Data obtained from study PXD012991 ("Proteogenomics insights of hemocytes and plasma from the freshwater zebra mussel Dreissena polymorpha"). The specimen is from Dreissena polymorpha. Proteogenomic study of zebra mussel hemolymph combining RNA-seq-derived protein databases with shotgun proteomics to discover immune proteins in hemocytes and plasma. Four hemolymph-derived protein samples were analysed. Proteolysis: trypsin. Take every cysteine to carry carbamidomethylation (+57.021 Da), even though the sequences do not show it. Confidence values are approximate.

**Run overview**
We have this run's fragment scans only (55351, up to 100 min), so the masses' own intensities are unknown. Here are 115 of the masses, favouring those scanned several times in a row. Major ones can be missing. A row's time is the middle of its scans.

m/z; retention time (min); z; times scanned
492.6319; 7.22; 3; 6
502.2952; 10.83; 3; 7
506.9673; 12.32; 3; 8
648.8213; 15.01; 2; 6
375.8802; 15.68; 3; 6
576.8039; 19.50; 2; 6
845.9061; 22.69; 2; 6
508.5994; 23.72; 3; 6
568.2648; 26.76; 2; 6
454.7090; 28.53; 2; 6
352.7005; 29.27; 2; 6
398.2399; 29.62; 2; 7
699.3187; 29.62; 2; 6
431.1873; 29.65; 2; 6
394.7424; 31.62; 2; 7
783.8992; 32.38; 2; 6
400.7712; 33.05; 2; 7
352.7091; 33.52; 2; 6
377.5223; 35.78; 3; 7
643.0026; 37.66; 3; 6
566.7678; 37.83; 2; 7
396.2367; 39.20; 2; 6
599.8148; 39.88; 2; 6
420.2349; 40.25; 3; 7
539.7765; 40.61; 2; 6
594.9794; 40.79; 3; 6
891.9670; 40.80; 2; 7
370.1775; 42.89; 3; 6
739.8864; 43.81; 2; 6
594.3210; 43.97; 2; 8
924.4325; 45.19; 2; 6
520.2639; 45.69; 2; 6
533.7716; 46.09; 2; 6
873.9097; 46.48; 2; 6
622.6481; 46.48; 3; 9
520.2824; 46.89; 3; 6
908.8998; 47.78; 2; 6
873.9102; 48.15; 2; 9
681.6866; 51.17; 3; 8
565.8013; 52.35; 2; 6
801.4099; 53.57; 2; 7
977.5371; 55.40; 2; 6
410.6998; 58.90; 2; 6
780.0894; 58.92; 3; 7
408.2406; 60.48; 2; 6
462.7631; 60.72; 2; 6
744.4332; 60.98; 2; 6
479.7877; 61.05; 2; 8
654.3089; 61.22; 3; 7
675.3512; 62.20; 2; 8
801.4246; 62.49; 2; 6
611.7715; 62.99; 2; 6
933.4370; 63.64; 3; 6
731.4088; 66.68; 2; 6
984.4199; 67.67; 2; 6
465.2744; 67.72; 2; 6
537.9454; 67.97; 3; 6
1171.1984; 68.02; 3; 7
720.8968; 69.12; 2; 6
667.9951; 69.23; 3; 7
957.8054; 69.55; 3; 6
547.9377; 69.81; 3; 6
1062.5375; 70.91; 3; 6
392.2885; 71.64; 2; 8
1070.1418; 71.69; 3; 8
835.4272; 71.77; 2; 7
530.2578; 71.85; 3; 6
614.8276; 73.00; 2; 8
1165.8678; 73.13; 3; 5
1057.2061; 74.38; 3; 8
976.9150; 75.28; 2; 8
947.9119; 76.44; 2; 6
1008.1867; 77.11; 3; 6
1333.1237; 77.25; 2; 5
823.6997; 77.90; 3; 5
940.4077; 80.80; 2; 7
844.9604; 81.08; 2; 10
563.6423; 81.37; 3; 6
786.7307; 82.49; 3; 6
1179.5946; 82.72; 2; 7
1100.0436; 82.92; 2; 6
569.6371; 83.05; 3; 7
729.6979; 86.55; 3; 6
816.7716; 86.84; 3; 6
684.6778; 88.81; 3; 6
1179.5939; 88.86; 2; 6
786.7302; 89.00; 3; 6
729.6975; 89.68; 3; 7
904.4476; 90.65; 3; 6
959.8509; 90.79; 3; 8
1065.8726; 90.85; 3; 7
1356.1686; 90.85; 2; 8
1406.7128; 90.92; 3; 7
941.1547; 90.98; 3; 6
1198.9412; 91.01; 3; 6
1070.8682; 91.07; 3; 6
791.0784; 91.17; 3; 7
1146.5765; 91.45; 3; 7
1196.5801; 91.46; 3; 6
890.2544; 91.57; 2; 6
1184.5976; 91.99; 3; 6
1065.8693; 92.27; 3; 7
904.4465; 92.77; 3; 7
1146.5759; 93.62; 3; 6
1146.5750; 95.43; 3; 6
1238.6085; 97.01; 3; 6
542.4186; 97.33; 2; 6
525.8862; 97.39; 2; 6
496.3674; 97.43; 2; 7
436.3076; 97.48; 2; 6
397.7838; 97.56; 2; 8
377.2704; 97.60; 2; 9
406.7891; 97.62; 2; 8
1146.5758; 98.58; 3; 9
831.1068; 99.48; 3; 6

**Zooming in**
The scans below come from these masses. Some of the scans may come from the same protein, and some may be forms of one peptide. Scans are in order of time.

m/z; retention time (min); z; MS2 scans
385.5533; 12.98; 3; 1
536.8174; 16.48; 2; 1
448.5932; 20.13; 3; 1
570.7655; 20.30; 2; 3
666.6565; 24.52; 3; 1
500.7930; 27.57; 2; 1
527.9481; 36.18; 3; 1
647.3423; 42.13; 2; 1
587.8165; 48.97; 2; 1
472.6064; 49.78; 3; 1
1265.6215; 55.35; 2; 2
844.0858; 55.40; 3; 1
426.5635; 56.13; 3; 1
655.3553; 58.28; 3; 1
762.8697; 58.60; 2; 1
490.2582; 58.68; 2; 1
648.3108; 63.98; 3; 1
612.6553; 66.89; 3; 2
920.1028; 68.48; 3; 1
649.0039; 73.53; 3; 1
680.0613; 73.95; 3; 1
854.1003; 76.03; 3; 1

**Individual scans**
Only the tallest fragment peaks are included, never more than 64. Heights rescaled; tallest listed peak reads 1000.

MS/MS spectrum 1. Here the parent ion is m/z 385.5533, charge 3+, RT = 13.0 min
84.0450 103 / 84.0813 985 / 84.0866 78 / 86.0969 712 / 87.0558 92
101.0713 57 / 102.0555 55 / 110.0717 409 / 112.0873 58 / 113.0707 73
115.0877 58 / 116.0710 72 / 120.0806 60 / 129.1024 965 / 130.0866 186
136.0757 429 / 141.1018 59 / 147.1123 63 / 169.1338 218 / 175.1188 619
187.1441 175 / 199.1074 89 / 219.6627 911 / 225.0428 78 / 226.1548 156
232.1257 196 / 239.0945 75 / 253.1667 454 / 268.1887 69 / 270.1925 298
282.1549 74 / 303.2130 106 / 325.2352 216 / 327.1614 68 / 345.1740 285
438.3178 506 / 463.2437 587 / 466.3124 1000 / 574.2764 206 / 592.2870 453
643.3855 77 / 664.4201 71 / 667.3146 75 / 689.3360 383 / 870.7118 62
Assignments: y1 +R (175.1188); y2 +K (303.2130); y3 +C (463.2437); y3++ (232.1257); y4 +E (592.2870); y5 +P (689.3360); y5++ (345.1740); b2 +IR (270.1925); b4 +PV (466.3124); y4-H2O (574.2764); b2-NH3 (253.1667); a4 (438.3178); E-H2O immonium (84.0450); K-NH3 immonium (84.0813); L/I immonium (86.0969); E immonium (102.0555); R-NH3 immonium (112.0873)
First choice: IRPVPECKR (99%)

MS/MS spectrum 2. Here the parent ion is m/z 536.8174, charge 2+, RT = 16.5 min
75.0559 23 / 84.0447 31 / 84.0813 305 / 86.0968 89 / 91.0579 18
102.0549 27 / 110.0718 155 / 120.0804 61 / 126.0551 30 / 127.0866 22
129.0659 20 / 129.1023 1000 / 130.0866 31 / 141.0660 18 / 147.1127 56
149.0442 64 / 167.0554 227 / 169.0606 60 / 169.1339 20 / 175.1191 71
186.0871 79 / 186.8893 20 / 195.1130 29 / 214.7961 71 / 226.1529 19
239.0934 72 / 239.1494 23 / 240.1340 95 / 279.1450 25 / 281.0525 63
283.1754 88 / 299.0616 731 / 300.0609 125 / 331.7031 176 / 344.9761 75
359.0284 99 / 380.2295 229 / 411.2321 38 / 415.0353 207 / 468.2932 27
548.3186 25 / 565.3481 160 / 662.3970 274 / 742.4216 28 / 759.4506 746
Assignments: y1 +R (175.1191); y4 +PPV (468.2932); y5 +P (565.3481); y5++ (283.1754); y6 +P (662.3970); y6++ (331.7031); y7 +P (759.4506); y7++ (380.2295); b2 +GQ (186.0871); b4 +KP (411.2321); y5-NH3 (548.3186); y7-NH3 (742.4216); b2-NH3 (169.0606); Q-NH3 immonium (84.0447); K-NH3 immonium (84.0813)
First choice: GQKPPPPPVR (90%)

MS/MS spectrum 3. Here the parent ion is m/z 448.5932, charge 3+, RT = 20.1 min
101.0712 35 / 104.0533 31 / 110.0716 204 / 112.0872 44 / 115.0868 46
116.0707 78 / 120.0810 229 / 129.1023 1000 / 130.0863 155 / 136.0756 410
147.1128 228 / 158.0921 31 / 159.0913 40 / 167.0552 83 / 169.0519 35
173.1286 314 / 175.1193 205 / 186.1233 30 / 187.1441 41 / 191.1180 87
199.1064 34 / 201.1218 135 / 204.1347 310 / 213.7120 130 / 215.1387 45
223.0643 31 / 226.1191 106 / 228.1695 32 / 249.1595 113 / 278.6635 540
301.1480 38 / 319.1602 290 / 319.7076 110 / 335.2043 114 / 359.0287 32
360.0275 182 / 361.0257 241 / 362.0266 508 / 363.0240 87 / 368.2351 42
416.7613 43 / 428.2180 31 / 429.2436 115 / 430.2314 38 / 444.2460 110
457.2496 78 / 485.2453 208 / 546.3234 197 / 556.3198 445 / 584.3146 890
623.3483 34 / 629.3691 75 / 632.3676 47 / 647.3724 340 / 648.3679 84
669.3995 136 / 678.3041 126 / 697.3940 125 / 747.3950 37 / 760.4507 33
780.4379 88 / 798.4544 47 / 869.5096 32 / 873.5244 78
Assignments: y1 +K (147.1128); y2 +G (204.1347); y3 +D (319.1602); y5 +VK (546.3234); y6 +T (647.3724); y7 +I (760.4507); b4 (428.2180); b5 +G (485.2453); b6 +V (584.3146); b7 +I (697.3940); b8 +T (798.4544); y1-NH3 (130.0863); y2-H2O (186.1233); y3-H2O (301.1480); y4-H2O (429.2436); y4-NH3 (430.2314); y6-H2O (629.3691); b8-H2O (780.4379); a2 (129.1023); a5 (457.2496); a6 (556.3198); a7 (669.3995); int(TV-CO) (173.1286); int(IT-CO) (187.1441); int(TV) (201.1218); int(IT) (215.1387); int(VK) (228.1695); int(TVKD) (444.2460); R-NH3 immonium (112.0872)
First choice: VGRDGVITVKDGK (99%)

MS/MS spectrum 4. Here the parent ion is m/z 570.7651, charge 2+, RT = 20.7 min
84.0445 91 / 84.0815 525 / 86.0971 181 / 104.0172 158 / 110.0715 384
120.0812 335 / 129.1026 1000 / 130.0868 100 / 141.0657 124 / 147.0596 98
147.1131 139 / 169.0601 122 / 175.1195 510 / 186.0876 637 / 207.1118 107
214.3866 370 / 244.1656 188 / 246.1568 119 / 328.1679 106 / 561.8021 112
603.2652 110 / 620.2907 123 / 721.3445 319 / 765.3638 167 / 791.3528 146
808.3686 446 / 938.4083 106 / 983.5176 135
Assignments: y1 +R (175.1195); y4 +CNK[Carbamyl] (620.2907); y5 +T (721.3445); y6 +S (808.3686); b2 +AN (186.0876); y4-NH3 (603.2652); y6-NH3 (791.3528); y7-NH3 (938.4083); b2-NH3 (169.0601); F immonium (120.0812)
First choice: ANFSTCNK[Carbamyl]R (90%)

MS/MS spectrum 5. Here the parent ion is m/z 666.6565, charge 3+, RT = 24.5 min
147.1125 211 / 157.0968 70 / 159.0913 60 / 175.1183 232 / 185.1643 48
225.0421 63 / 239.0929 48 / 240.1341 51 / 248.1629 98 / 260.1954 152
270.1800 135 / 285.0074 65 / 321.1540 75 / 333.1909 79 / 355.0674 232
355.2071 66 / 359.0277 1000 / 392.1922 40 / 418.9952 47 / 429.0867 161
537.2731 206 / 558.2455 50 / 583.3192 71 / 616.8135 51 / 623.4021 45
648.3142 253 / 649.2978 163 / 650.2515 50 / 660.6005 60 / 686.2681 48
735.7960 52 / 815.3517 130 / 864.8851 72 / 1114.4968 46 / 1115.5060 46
Assignments: y1 +K (147.1125); y2 +I (260.1954); y9 (1114.4968); y14++ (815.3517); y15++ +V (864.8851); b2 +GV (157.0968); b3 +I (270.1800); y9 iso1 (1115.5060)
First choice: GVIVANNTN[Deamidated]HEDRDSDIK (15%); alternatively GVIVAN[Deamidated]NTNHEDRDSDIK (10%); alternatively GVIVANN[Deamidated]TNHEDRDSDIK (10%)

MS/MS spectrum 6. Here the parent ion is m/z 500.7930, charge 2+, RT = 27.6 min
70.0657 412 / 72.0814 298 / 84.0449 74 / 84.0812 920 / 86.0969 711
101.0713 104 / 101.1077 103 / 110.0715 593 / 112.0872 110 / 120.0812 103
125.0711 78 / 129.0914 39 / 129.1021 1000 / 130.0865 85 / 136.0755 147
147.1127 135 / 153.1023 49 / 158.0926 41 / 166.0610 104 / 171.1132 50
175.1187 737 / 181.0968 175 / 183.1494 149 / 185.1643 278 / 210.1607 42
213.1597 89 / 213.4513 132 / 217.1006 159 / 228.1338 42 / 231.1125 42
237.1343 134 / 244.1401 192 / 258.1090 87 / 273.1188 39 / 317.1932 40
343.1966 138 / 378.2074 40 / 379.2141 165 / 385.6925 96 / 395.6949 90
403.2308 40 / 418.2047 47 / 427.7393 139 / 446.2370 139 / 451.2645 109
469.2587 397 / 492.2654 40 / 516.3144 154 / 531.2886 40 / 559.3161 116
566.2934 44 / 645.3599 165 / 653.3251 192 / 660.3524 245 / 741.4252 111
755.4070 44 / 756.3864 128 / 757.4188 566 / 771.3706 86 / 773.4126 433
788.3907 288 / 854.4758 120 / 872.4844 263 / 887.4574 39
Assignments: y1 +R (175.1187); y3 +LD (403.2308); y4 +L (516.3144); y5 +E (645.3599); y6 +Q (773.4126); y7 +V (872.4844); y1-NH3 (158.0926); y2-NH3 (273.1188); y6-H2O (755.4070); y6-NH3 (756.3864); y6-H2O++ (378.2074); y7-H2O (854.4758); y7-H2O++ (427.7393); b2-H2O (210.1607); a1 (101.1077); V immonium (72.0814); E-H2O immonium (84.0449); K-NH3 immonium (84.0812); L/I immonium (86.0969); Q immonium (101.0713); R-NH3 immonium (112.0872)
First choice: KVQELLDR (99%)
Likely interfering peptide: M[Oxidation]PPTIEAAR (2+), giving y3 (317.1932); y4 (446.2370); y5 (559.3161); y7 (757.4188)

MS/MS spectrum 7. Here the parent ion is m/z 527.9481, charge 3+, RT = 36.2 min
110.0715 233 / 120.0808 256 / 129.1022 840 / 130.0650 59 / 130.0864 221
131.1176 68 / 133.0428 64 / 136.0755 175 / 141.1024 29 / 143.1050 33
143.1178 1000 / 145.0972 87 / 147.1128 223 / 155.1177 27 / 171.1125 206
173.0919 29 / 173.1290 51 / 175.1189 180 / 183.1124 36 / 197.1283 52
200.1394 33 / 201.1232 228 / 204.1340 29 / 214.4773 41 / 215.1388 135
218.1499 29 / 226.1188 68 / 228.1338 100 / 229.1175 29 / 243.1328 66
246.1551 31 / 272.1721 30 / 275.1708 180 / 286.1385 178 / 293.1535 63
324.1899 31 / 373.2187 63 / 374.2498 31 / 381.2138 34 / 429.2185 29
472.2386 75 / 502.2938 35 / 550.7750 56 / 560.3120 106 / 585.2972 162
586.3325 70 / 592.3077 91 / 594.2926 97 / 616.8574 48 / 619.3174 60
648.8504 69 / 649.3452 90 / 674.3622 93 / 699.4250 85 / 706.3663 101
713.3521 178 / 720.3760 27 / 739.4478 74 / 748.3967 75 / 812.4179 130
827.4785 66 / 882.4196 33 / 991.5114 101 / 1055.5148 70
Assignments: y1 +K (147.1128); y2 +A (218.1499); y3 +G (275.1708); y5 +NI (502.2938); y9 (1055.5148); y10++ +K (592.3077); y11++ +L (648.8504); y12++ +D (706.3663); b2 +GI (171.1125); b3 +D (286.1385); y1-H2O (129.1022); y1-NH3 (130.0864); y2-H2O (200.1394); y2-NH3 (201.1232); y7-CH4SO (748.3967); y10-CH4SO++ (560.3120); y12-CH4SO++ (674.3622); b4-H2O (381.2138); a2 (143.1178); int(NI) (228.1338); int(ID) (229.1175); int(DLKD) (472.2386); Y immonium (136.0755)
First choice: GIDLKDKYM[Oxidation]NIGAK (99%)

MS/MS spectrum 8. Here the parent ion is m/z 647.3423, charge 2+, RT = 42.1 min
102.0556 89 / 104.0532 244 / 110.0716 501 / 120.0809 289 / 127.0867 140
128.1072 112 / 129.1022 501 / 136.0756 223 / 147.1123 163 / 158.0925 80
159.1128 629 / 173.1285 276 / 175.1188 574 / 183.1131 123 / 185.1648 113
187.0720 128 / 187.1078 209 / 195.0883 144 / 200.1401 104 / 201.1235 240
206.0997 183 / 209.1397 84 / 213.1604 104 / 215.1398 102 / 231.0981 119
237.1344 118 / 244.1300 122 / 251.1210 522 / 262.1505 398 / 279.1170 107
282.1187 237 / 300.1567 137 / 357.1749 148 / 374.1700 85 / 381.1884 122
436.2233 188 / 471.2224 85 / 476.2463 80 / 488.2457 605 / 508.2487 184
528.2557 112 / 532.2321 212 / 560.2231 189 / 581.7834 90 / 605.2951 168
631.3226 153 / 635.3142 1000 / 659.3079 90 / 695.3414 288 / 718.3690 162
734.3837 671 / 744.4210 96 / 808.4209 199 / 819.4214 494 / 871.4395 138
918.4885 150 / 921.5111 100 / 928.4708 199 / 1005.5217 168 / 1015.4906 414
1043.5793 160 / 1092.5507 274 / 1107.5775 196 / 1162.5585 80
Assignments: y1 +R (175.1188); y2 +S (262.1505); y4 +VD (476.2463); y6 +IE (718.3690); y7 +T (819.4214); y8 +V (918.4885); y9 +S (1005.5217); y10 +S (1092.5507); b2 +VT (201.1235); y1-NH3 (158.0925); b2-H2O (183.1131); b4-H2O (357.1749); a2 (173.1285); E immonium (102.0556)
First choice: VTSSVTIEVDSR isolated at M+1 (90%)
Likely interfering peptide: SVGELISDAM[Oxidation]KK (2+), giving y1 (147.1123); b2 (187.1078); b3 (244.1300); y6 (695.3414); y7 (808.4209); y8 (921.5111); y10 (1107.5775)

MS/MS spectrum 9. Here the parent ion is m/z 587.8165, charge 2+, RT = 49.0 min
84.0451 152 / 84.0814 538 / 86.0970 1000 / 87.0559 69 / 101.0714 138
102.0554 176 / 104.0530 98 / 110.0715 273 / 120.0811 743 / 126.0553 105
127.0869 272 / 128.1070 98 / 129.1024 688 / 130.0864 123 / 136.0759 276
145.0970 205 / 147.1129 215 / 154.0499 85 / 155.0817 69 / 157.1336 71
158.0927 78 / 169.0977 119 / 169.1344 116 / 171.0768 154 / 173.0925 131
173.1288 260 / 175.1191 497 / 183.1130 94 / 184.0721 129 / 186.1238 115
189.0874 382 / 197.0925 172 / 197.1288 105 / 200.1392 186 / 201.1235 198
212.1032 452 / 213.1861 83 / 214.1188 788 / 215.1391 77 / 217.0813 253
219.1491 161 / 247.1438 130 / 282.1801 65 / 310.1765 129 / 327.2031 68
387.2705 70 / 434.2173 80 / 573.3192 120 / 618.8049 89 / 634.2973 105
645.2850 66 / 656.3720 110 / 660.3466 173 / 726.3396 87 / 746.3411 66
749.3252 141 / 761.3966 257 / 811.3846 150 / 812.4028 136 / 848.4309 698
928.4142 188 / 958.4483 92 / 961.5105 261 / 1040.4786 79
Assignments: y1 +R (175.1191); y5 (573.3192); y6 +S (660.3466); y7 +T (761.3966); y8 +S (848.4309); y9 +I (961.5105); b2 +VN (214.1188); b3 +I (327.2031); y1-NH3 (158.0927); b2-NH3 (197.0925); b3-NH3 (310.1765); a2 (186.1238); L/I immonium (86.0970); N immonium (87.0559); M immonium (104.0530)
First choice: VNISTSGPLMR (99%)

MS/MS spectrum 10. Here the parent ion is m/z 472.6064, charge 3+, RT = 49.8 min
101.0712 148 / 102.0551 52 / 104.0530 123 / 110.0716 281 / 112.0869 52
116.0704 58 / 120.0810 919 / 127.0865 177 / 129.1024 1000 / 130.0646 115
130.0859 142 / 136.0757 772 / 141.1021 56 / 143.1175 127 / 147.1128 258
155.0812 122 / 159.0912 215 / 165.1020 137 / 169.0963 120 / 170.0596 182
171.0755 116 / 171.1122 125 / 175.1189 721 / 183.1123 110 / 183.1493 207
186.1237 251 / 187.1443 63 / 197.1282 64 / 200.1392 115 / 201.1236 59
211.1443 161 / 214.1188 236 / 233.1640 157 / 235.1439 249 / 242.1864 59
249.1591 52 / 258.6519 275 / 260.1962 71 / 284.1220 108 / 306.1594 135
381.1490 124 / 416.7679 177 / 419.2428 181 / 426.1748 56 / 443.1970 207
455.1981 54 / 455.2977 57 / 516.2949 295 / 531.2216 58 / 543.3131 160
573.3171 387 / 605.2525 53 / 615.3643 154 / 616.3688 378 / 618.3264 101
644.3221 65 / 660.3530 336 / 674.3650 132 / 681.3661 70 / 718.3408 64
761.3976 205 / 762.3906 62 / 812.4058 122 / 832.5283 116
Against scan 9, this peptide measures about 241.18 Da heavier. Shared peaks include that scan's y1, y5, y6 and y7. Shifted by that mass: scan 9's b2 to 455.2977 (b4 here).
Assignments: y1 +R (175.1189); y2 +M (306.1594); y3 +L (419.2428); y4 +P (516.2949); y4++ (258.6519); y5 +G (573.3171); y6 +S (660.3530); y7 +T (761.3976); b2 +IK (242.1864); b4 +VN (455.2977); M immonium (104.0530); R-NH3 immonium (112.0869)
First choice: IKVNISTSGPLMR (99%)

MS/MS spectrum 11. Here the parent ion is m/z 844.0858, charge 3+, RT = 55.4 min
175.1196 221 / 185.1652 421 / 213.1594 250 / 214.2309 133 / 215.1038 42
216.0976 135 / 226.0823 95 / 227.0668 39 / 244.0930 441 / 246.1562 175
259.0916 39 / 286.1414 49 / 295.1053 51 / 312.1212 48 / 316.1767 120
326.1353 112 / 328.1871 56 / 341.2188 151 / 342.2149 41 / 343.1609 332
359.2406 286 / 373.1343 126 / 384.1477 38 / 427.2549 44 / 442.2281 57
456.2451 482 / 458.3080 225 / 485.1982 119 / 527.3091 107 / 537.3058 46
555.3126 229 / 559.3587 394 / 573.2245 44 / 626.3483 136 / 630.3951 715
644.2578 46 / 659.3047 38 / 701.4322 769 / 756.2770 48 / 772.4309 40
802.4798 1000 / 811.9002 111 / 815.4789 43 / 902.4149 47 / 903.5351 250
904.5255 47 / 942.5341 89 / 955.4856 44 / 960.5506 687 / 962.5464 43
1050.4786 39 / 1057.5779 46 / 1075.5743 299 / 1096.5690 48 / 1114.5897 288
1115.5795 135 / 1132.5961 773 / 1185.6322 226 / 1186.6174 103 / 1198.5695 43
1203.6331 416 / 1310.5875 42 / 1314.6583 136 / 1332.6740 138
Assignments: y1 +R (175.1196); y2 +A (246.1562); y3 +L (359.2406); y4 +V (458.3080); y5 +T (559.3587); y6 +A (630.3951); y7 +A (701.4322); y8 +T (802.4798); y9 +T (903.5351); y10 +G (960.5506); y11 +D (1075.5743); y12 +G (1132.5961); y13 +A (1203.6331); y14 +E (1332.6740); b2 +LV (213.1594); b3 +Q (341.2188); b4 +D (456.2451); b5 +V (555.3126); b6 +A (626.3483); b9 +NNT (955.4856); b11 +NE (1198.5695); y3-NH3 (342.2149); y10-H2O (942.5341); y12-H2O (1114.5897); y12-NH3 (1115.5795); y13-H2O (1185.6322); y13-NH3 (1186.6174); y14-H2O (1314.6583); b5-H2O (537.3058); b12-NH3 (1310.5875); a2 (185.1652); int(DV) (215.1038); int(NT) (216.0976); int(QD) (244.0930); int(EE) (259.0916); int(DVA) (286.1414); int(VQD) (343.1609); int(NEE) (373.1343); int(VQDV) (442.2281)
First choice: LVQDVANNTNEEAGDGTTAATVLAR (99%)

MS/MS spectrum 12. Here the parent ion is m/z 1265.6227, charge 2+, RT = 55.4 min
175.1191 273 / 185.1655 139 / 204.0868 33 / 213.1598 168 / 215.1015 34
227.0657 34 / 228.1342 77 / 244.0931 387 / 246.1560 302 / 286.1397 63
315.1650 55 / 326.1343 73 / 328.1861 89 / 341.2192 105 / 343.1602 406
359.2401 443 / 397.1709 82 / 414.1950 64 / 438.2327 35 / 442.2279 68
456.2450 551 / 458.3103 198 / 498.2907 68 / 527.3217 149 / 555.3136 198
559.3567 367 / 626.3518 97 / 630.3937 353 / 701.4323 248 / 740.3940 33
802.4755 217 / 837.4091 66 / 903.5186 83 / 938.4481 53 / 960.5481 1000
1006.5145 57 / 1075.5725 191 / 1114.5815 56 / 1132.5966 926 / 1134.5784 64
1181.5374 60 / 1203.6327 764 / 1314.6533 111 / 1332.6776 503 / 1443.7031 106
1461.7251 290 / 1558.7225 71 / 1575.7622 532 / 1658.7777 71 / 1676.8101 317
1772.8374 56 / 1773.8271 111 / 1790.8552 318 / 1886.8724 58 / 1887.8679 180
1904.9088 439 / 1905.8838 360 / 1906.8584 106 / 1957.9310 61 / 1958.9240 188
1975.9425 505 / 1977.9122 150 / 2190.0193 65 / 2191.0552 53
Same neutral mass as scan 11, in a different charge state and at about the same time. Recurring here: scan 11's y7, y8, y9, y10, y11, y12, y13 and y14.
Assignments: y1 +R (175.1191); y2 +A (246.1560); y3 +L (359.2401); y4 +V (458.3103); y5 +T (559.3567); y6 +A (630.3937); y7 +A (701.4323); y8 +T (802.4755); y9 +T (903.5186); y10 +G (960.5481); y11 +D (1075.5725); y12 +G (1132.5966); y13 +A (1203.6327); y14 +E (1332.6776); y15 +E (1461.7251); y16 +N (1575.7622); y17 +T (1676.8101); y18 +N (1790.8552); y19 +N (1904.9088); y20 +A (1975.9425); y22 +DV (2190.0193); b2 +LV (213.1598); b3 +Q (341.2192); b4 +D (456.2450); b5 +V (555.3136); b6 +A (626.3518); b7 +N (740.3940); y12-H2O (1114.5815); y15-H2O (1443.7031); y16-NH3 (1558.7225); y18-H2O (1772.8374); y18-NH3 (1773.8271); y19-H2O (1886.8724); y19-NH3 (1887.8679); y20-H2O (1957.9310); b4-H2O (438.2327); b8-NH3 (837.4091); b11-NH3 (1181.5374); a2 (185.1655); a5 (527.3217); int(DV) (215.1015); int(VQ) (228.1342); int(QD) (244.0931); int(DVA) (286.1397); int(VQD) (343.1602); int(VQDV) (442.2279)
First choice: LVQDVANNTNEEAGDGTTAATVLAR (99%)

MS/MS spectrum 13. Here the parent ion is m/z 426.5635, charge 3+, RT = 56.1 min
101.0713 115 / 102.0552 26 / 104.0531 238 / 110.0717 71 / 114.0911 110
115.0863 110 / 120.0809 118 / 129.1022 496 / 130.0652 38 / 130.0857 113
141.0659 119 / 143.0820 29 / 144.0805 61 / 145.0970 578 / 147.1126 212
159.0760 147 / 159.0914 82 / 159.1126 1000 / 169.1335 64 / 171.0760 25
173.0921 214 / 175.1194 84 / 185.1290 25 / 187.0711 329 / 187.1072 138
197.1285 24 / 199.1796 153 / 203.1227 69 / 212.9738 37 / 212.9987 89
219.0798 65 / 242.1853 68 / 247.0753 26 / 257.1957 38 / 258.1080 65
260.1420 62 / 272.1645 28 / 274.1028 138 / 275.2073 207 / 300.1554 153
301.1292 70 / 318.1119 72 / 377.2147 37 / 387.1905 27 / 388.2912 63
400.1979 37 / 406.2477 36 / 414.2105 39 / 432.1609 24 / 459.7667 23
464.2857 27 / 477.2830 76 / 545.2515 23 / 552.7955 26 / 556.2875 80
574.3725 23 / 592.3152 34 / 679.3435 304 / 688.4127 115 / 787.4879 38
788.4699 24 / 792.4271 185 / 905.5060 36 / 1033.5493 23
Assignments: y1 +K (147.1126); y2 +K (275.2073); y3 +M (406.2477); y4 +A (477.2830); y5 +D (592.3152); y6 +S (679.3435); y7 +I (792.4271); y8 +L (905.5060); b2 +SV (187.1072); y1-H2O (129.1022); y1-NH3 (130.0857); y2-H2O (257.1957); a2 (159.1126); int(SDA) (274.1028); int(GEL) (300.1554); int(DAM) (318.1119); E immonium (102.0552); M immonium (104.0531)
First choice: SVGELISDAMKK (99%)
Likely interfering peptide: TAADMVNWLKK (3+), giving b2 (173.0921); y3 (388.2912); y4 (574.3725); y5 (688.4127); y8 (1033.5493)

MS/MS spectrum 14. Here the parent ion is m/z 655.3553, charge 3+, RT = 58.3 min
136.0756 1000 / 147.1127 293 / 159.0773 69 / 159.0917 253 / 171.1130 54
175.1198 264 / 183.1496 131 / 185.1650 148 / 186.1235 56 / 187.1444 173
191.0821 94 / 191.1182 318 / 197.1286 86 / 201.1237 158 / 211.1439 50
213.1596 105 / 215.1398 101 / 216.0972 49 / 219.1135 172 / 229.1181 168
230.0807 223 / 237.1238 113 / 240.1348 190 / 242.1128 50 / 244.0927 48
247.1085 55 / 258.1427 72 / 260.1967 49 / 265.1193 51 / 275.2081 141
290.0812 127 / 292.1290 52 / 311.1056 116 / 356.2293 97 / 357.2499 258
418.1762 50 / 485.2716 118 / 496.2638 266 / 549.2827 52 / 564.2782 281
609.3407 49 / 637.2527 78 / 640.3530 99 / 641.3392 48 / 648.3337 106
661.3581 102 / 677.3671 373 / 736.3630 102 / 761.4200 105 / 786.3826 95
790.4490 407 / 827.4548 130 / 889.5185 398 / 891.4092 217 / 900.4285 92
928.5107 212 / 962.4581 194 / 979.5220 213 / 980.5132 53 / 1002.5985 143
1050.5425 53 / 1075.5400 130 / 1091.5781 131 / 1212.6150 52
Assignments: y1 +K (147.1127); y2 +K (275.2081); y4 +CE (564.2782); y5 +L (677.3671); y6 +L (790.4490); y7 +V (889.5185); y8 +L (1002.5985); b4 (356.2293); b5 +E (485.2716); b6 +Y (648.3337); b9 +QDA (962.4581); b10 +L (1075.5400); b3-NH3 (240.1348); int(LV-CO) (185.1650); int(VE-CO) (201.1237); int(LV) (213.1596); int(QD-CO) (216.0972); int(VE) (229.1181); int(QD) (244.0927); int(EK) (258.1427); int(CE) (290.0812); int(YQ) (292.1290); int(CEK) (418.1762); Y immonium (136.0756)
First choice: GAKVEYQDALVLLCEKK (99%)

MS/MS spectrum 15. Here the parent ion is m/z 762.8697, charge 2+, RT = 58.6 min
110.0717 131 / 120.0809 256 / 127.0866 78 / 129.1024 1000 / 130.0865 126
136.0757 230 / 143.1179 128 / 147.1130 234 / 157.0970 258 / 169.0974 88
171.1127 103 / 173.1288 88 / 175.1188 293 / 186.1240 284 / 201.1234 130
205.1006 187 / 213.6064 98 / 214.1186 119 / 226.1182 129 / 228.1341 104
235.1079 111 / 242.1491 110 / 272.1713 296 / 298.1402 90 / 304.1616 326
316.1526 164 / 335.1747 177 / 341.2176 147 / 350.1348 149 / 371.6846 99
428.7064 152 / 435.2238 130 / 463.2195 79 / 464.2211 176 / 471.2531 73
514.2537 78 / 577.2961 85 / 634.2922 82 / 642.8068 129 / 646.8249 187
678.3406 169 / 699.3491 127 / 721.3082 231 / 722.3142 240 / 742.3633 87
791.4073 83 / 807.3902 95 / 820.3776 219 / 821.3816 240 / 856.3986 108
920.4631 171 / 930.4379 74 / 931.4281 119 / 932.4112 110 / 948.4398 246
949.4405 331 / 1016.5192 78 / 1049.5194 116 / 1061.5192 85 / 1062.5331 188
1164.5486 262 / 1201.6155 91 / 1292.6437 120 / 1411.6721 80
Assignments: y1 +K (147.1130); y3 +GM (335.1747); y4 +E (464.2211); y5 +I (577.2961); y7 +ET (807.3902); y9 +EL (1049.5194); y10 +D (1164.5486); y11 +K (1292.6437); y11++ (646.8249); b8 (948.4398); b9 +I (1061.5192); y1-H2O (129.1024); y1-NH3 (130.0865); a2 (205.1006)
First choice: TMKDELETIEGMK (99%)

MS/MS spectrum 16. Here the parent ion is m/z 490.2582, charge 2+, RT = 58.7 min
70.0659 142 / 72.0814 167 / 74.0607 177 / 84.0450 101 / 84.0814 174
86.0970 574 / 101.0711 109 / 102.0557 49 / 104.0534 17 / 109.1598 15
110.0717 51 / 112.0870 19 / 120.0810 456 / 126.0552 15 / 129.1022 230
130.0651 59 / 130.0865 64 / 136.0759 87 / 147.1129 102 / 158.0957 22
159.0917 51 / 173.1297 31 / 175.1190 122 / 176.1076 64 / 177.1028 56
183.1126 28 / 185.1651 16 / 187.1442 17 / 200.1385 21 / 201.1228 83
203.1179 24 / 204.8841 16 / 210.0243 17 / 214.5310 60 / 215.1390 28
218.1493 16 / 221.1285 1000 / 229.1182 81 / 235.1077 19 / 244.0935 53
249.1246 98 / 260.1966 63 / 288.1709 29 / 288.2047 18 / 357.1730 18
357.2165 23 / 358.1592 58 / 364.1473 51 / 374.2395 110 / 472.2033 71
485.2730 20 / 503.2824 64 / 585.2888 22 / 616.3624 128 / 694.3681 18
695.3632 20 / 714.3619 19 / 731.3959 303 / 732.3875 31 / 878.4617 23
Assignments: y1 +K (147.1129); y2 +L (260.1966); y3 +N (374.2395); y4 +E (503.2824); y5 +L (616.3624); y6 +D (731.3959); y7 +F (878.4617); b2 +TF (249.1246); b3 +D (364.1473); y1-H2O (129.1022); y1-NH3 (130.0865); y3-NH3 (357.2165); y4-H2O (485.2730); y6-NH3 (714.3619); a1 (74.0607); a2 (221.1285); int(DL-CO) (201.1228); int(DL) (229.1182); int(EN) (244.0935); int(DLE) (358.1592); int(DLEN) (472.2033); E-H2O immonium (84.0450); K-NH3 immonium (84.0814); L/I immonium (86.0970); E immonium (102.0557); F immonium (120.0810)
First choice: TFDLENLK (99%)

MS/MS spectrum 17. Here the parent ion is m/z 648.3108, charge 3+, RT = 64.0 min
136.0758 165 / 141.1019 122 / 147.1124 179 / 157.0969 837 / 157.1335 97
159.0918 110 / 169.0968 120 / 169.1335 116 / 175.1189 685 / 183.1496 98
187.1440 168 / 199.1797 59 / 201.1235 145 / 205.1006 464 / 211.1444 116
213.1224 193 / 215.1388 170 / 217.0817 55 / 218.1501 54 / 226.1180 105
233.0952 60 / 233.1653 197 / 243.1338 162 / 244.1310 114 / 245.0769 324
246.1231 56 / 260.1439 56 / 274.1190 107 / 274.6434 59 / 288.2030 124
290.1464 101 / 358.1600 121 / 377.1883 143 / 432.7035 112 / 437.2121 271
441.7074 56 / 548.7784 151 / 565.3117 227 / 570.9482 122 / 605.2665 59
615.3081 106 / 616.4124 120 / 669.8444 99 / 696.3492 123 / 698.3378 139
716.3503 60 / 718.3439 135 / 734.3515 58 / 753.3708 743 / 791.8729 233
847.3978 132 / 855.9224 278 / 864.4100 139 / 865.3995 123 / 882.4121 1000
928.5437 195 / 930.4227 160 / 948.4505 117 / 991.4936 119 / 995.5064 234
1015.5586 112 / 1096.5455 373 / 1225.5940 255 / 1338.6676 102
Relative to scan 15, this peptide measures about 418.19 Da heavier. Shared peaks include that scan's b8. Moved by the same mass, divided by the ion's charge: that scan's y1 to 565.3117 (y4 here), y3 to 753.3708 (y6 here), y4 to 882.4121 (y7 here), y7 to 1225.5940 (y10 here), y11++ to 855.9224 (y14++ here).
Assignments: y1 +R (175.1189); y2 +D (290.1464); y3 +F (437.2121); y4 +K (565.3117); y5 +M (696.3492); y6 +G (753.3708); y6++ (377.1883); y7 +E (882.4121); y7++ (441.7074); y8 +I (995.5064); y9 +T (1096.5455); y9++ (548.7784); y10 +E (1225.5940); y11 +L (1338.6676); y11++ (669.8444); y12++ +E (734.3515); y13++ +D (791.8729); y14++ +K (855.9224); y14+++ (570.9482); b2 +TM (233.0952); b5 +KDE (605.2665); b6 +L (718.3439); b7 +E (847.3978); b8 +T (948.4505); y4-NH3++ (274.6434); y7-H2O (864.4100); y7-NH3 (865.3995); y7-H2O++ (432.7035); b8-H2O (930.4227); a2 (205.1006); int(TI-CO) (187.1440); int(TI) (215.1388); int(DE-CO) (217.0817); int(EL) (243.1338); int(KD) (244.1310); int(DE) (245.0769); int(MK) (260.1439); int(DEL) (358.1600)
First choice: TMKDELETIEGMKFDR (99%)

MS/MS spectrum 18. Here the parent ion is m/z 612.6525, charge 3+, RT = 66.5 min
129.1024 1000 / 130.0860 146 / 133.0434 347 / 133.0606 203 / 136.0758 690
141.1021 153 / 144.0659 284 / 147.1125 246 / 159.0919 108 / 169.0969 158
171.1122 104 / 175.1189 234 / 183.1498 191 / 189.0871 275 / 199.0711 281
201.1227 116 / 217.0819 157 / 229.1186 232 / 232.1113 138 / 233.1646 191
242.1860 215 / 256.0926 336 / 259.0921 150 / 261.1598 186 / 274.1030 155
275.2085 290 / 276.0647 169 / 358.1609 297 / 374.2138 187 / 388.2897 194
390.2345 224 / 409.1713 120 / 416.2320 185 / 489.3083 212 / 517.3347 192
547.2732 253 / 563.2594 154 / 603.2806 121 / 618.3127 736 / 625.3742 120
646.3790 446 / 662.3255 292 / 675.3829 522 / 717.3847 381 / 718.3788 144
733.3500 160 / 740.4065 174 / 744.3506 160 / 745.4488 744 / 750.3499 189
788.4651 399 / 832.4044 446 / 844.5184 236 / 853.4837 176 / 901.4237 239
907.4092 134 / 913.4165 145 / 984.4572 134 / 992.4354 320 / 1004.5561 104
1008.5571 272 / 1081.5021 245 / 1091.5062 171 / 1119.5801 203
Assignments: y1 +K (147.1125); y2 +K (275.2085); y3 +L (388.2897); y4 +E (517.3347); y5 +E (646.3790); y6 +V (745.4488); y7 +V (844.5184); y8 +C (1004.5561); y9 +D (1119.5801); b4 (416.2320); b5 +M (547.2732); b6 +A (618.3127); b7 +V (717.3847); b8 +D (832.4044); b9 +C (992.4354); b10 +V (1091.5062); y1-H2O (129.1024); y1-NH3 (130.0860); b2-NH3 (169.0969); int(VEE) (358.1609); C(cam) immonium (133.0434)
First choice: KGVMMAVDCVVEELKK (99%)

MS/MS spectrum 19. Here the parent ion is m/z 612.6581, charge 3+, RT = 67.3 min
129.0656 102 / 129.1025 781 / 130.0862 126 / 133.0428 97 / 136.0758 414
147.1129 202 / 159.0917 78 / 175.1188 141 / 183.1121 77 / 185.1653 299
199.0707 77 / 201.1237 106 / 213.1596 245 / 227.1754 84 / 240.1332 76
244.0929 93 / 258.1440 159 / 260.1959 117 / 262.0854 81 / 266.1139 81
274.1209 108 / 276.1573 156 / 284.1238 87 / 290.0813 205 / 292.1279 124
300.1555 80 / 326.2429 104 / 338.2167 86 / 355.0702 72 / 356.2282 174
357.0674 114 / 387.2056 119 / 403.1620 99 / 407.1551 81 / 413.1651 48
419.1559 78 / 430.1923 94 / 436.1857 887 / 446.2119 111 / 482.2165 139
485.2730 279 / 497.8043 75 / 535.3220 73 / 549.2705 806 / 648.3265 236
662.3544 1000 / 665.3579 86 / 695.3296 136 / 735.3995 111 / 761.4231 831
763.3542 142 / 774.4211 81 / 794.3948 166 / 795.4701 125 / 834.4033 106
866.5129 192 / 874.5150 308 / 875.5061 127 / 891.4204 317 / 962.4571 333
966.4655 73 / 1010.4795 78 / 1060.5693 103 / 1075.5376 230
Compared with scan 14, the neutral mass is about 128.09 Da lighter. The peaks in common include scan 14's b4, b5, b9, b10 and y1. Moved by the same mass: that scan's y4 to 436.1857 (y3 here), y5 to 549.2705 (y4 here), y6 to 662.3544 (y5 here), y7 to 761.4231 (y6 here).
Assignments: y1 +K (147.1129); y2 +E (276.1573); y3 +C (436.1857); y4 +L (549.2705); y5 +L (662.3544); y6 +V (761.4231); y9 +DAL (1060.5693); b2 +GA (129.0656); b4 +KV (356.2282); b5 +E (485.2730); b8 +YQD (891.4204); b8++ (446.2119); b9 +A (962.4571); b10 +L (1075.5376); y1-H2O (129.1025); y1-NH3 (130.0862); y2-H2O (258.1440); y3-NH3 (419.1559); b3-NH3 (240.1332); b4-H2O (338.2167); int(LV-CO) (185.1653); int(LV) (213.1596); int(LL) (227.1754); int(QD) (244.0929); int(CE-CO) (262.0854); int(LC) (274.1209); int(CE) (290.0813); int(YQ) (292.1279); int(DAL) (300.1555); int(LVL) (326.2429); int(LLC) (387.2056); int(LCE) (403.1620); int(YQD) (407.1551); C(cam) immonium (133.0428); Y immonium (136.0758)
First choice: GAKVEYQDALVLLCEK (99%)

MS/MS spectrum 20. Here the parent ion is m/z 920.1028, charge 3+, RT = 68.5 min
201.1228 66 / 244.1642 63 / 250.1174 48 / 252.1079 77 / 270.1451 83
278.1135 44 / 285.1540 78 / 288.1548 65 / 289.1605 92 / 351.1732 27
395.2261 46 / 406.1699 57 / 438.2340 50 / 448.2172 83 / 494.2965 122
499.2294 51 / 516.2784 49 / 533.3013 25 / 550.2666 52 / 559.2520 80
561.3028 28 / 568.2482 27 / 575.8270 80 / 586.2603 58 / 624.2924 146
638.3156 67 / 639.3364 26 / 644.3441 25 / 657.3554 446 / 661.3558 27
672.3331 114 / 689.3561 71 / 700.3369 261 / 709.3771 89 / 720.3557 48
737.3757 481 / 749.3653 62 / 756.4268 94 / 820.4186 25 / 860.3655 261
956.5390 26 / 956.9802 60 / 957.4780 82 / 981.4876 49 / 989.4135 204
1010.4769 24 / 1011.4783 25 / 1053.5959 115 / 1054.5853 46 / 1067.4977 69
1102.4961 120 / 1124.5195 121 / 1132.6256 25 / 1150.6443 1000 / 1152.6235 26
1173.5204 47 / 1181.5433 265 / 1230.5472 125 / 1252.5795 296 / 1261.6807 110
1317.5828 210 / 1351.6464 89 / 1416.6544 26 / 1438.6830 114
Assignments: y2 +NR (289.1605); y6 (700.3369); y7 +C (860.3655); y8 +E (989.4135); y9 +L (1102.4961); y10 +A (1173.5204); y11 +G (1230.5472); y12 +S (1317.5828); y13 +V (1416.6544); y20++ (1010.4769); b2 +HN (252.1079); b3 +V (351.1732); b5 +CL (624.2924); b6 +I (737.3757); b8 +PF (981.4876); b14++ (720.3557); y5-NH3 (586.2603); a6 (709.3771); int(TSV-H2O) (270.1451); int(TSV) (288.1548)
First choice: HNVCLIPFGGGTSVSGALECPANENR isolated at M+2 (99%)

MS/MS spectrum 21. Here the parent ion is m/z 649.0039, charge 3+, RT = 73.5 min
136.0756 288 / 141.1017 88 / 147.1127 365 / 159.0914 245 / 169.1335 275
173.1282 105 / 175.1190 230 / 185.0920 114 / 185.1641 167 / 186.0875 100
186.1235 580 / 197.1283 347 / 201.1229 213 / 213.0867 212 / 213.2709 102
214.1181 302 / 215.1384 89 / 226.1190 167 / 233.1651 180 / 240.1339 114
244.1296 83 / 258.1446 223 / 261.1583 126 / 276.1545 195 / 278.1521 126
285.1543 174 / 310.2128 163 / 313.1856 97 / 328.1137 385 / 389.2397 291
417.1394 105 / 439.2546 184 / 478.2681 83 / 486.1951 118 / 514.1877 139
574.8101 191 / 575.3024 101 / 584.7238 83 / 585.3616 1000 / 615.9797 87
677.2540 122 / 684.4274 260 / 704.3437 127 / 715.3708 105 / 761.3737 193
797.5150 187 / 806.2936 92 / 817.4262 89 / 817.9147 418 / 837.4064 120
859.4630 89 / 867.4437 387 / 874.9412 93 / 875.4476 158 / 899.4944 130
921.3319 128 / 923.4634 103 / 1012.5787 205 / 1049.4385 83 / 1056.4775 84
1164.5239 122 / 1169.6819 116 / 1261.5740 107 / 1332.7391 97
Assignments: y1 +K (147.1127); y2 +E (276.1545); y3 +L (389.2397); y5 +PV (585.3616); y6 +V (684.4274); y7 +L (797.5150); y10 +EDK (1169.6819); y11 +Y (1332.7391); y13++ +DW (817.4262); y14++ +D (874.9412); y15++ +P (923.4634); y15+++ (615.9797); b2 +VP (197.1283); b10 (1261.5740); y2-H2O (258.1446); a2 (169.1335); int(LVP) (310.2128); int(PDD) (328.1137); int(DDW) (417.1394); int(PVLE) (439.2546); int(PDDWY) (677.2540); int(PDDWYE) (806.2936); Y immonium (136.0756); W immonium (159.0914); y14++ iso1 (875.4476)
First choice: VPDDWYEDKLVPVLEK (99%)

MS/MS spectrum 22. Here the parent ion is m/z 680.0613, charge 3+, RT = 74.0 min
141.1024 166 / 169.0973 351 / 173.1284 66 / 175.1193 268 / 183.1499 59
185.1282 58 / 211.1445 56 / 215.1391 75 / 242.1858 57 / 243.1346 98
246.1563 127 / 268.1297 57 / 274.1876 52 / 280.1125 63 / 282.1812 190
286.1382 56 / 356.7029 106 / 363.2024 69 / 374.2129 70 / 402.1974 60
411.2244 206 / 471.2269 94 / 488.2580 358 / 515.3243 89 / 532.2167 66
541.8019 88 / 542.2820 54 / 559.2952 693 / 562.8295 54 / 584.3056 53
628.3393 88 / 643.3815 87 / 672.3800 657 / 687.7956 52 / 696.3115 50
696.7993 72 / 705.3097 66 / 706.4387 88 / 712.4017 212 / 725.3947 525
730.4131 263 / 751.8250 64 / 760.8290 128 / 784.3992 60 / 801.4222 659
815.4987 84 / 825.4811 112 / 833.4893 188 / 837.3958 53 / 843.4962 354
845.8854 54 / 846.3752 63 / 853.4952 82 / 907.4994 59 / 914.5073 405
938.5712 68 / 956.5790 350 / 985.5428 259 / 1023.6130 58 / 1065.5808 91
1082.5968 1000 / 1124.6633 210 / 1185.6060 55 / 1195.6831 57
Assignments: y1 +R (175.1193); y2 +A (246.1563); y3 +Q (374.2129); y4 +N (488.2580); y5 +A (559.2952); y6 +L (672.3800); y7 +E (801.4222); y8 +L (914.5073); y9 +A (985.5428); y10 +P (1082.5968); y10++ (541.8019); y11 +L (1195.6831); b2 +KI (242.1858); b5 +SSV (515.3243); b6 +Q (643.3815); b7 +S (730.4131); b8 +I (843.4962); b9 +L (956.5790); b11 +PA (1124.6633); y4-NH3 (471.2269); y7-NH3 (784.3992); b7-H2O (712.4017); b7-H2O++ (356.7029); b8-H2O (825.4811); b9-H2O (938.5712); a8 (815.4987); int(PA-CO) (141.1024); int(PA) (169.0973); int(LP-CO) (183.1499); int(AL) (185.1282); int(LP) (211.1445); int(LE-CO) (215.1391); int(LE) (243.1346); int(LPA) (282.1812); int(SSVQ) (402.1974); int(PALE) (411.2244)
First choice: KISSVQSILPALELANQAR (99%)

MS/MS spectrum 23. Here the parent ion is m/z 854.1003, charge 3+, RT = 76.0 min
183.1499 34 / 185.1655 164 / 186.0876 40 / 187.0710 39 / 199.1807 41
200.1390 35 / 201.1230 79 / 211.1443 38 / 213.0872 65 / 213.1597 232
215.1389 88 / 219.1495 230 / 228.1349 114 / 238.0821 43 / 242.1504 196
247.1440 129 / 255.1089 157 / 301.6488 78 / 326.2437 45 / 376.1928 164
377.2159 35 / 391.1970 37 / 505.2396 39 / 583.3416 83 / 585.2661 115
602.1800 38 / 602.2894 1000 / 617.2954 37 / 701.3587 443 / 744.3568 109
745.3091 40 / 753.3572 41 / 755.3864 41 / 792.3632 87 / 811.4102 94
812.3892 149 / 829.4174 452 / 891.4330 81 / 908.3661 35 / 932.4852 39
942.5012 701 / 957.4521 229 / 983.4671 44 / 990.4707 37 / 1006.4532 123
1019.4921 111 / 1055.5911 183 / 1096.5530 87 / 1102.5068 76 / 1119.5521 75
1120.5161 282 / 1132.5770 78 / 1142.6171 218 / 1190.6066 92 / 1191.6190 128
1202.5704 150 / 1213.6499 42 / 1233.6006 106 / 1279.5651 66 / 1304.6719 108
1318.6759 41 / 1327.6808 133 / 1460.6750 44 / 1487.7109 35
Assignments: y3 +SNR (376.1928); y4 +E (505.2396); y5 +P (602.2894); y5++ (301.6488); y6 +V (701.3587); y7 +Q (829.4174); y8 +I (942.5012); y9 +I (1055.5911); y10 +S (1142.6171); y11 +A (1213.6499); b2 +VI (213.1597); b3 +L (326.2437); b5 +QE (583.3416); b7 +GD (755.3864); b9 +SD (957.4521); b10 +Y (1120.5161); b11 +I (1233.6006); y5-NH3 (585.2661); y7-H2O (811.4102); y7-NH3 (812.3892); b10-H2O (1102.5068); b14-H2O (1487.7109); a2 (185.1655); int(NA) (186.0876); int(EG) (187.0710); int(IN-CO) (200.1390); int(SI) (201.1230); int(IN) (228.1349); int(LQ) (242.1504); int(YIN) (391.1970)
First choice: VILQEGDSDYINASIIQVPESNR (99%)

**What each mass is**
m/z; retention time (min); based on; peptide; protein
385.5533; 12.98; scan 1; IRPVPECKR; Alkylglycerone-phosphate synthase (A0A9D4BQ83)
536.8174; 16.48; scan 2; GQKPPPPPVR; protein-tyrosine-phosphatase (A0A9D4EEL6)
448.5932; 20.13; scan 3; VGRDGVITVKDGK; Heat shock protein 60 (A0A9D4HIY9)
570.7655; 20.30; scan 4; ANFSTCNK[Carbamyl]R; RRM domain-containing protein (A0A9D4DDS2)
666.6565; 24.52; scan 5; GVIVANNTN[Deamidated]HEDRDSDIK (only a guess); protein-tyrosine-phosphatase (A0A9D4EEL6), if the peptide is right
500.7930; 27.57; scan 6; KVQELLDR; RRM domain-containing protein (A0A9D4DDS2)
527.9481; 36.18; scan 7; GIDLKDKYM[Oxidation]NIGAK; Heat shock protein 60 (A0A9D4HIY9)
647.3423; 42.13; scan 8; VTSSVTIEVDSR isolated at M+1; Uncharacterized protein (A0A9D4R041)
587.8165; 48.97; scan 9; VNISTSGPLMR; RRM domain-containing protein (A0A9D4DDS2)
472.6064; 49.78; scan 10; IKVNISTSGPLMR; RRM domain-containing protein (A0A9D4DDS2)
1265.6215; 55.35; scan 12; LVQDVANNTNEEAGDGTTAATVLAR; Heat shock protein 60 (A0A9D4HIY9)
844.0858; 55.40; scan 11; LVQDVANNTNEEAGDGTTAATVLAR; Heat shock protein 60 (A0A9D4HIY9)
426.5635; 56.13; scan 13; SVGELISDAMKK; Heat shock protein 60 (A0A9D4HIY9)
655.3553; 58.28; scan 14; GAKVEYQDALVLLCEKK; Heat shock protein 60 (A0A9D4HIY9)
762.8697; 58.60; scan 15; TMKDELETIEGMK; Heat shock protein 60 (A0A9D4HIY9)
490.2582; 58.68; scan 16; TFDLENLK; protein-tyrosine-phosphatase (A0A9D4EEL6)
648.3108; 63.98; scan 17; TMKDELETIEGMKFDR; Heat shock protein 60 (A0A9D4HIY9)
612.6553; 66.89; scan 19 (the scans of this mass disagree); GAKVEYQDALVLLCEK; Heat shock protein 60 (A0A9D4HIY9)
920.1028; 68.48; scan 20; HNVCLIPFGGGTSVSGALECPANENR isolated at M+2; Alkylglycerone-phosphate synthase (A0A9D4BQ83)
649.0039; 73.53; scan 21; VPDDWYEDKLVPVLEK; RRM domain-containing protein (A0A9D4DDS2)
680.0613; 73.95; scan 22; KISSVQSILPALELANQAR; Heat shock protein 60 (A0A9D4HIY9)
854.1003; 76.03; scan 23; VILQEGDSDYINASIIQVPESNR; protein-tyrosine-phosphatase (A0A9D4EEL6)

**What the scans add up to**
- Scans 1 and 20: 2 peptides of Alkylglycerone-phosphate synthase (DPMN_078124, A0A9D4BQ83). These scans cover residues 169-194 and 322-330 of its 619 residues.
- Scans 2, 16 and 23: 3 peptides of protein-tyrosine-phosphatase (DPMN_179761, A0A9D4EEL6). These scans cover residues 65-87, 168-175 and 333-342 of its 528 residues. Scan 5 may belong here too.
- Scans 3, 7, 11, 12, 13, 14, 15, 17, 18, 19 and 22: 10 peptides of Heat shock protein 60 (DPMN_062056, A0A9D4HIY9). These scans cover residues 88-126, 147-162, 186-226 and 239-273 of its 580 residues.
- Scans 4, 6, 9, 10 and 21: 5 peptides of RRM domain-containing protein (DPMN_181080, A0A9D4DDS2). These scans cover residues 144-151, 187-202, 266-274 and 435-447 of its 484 residues.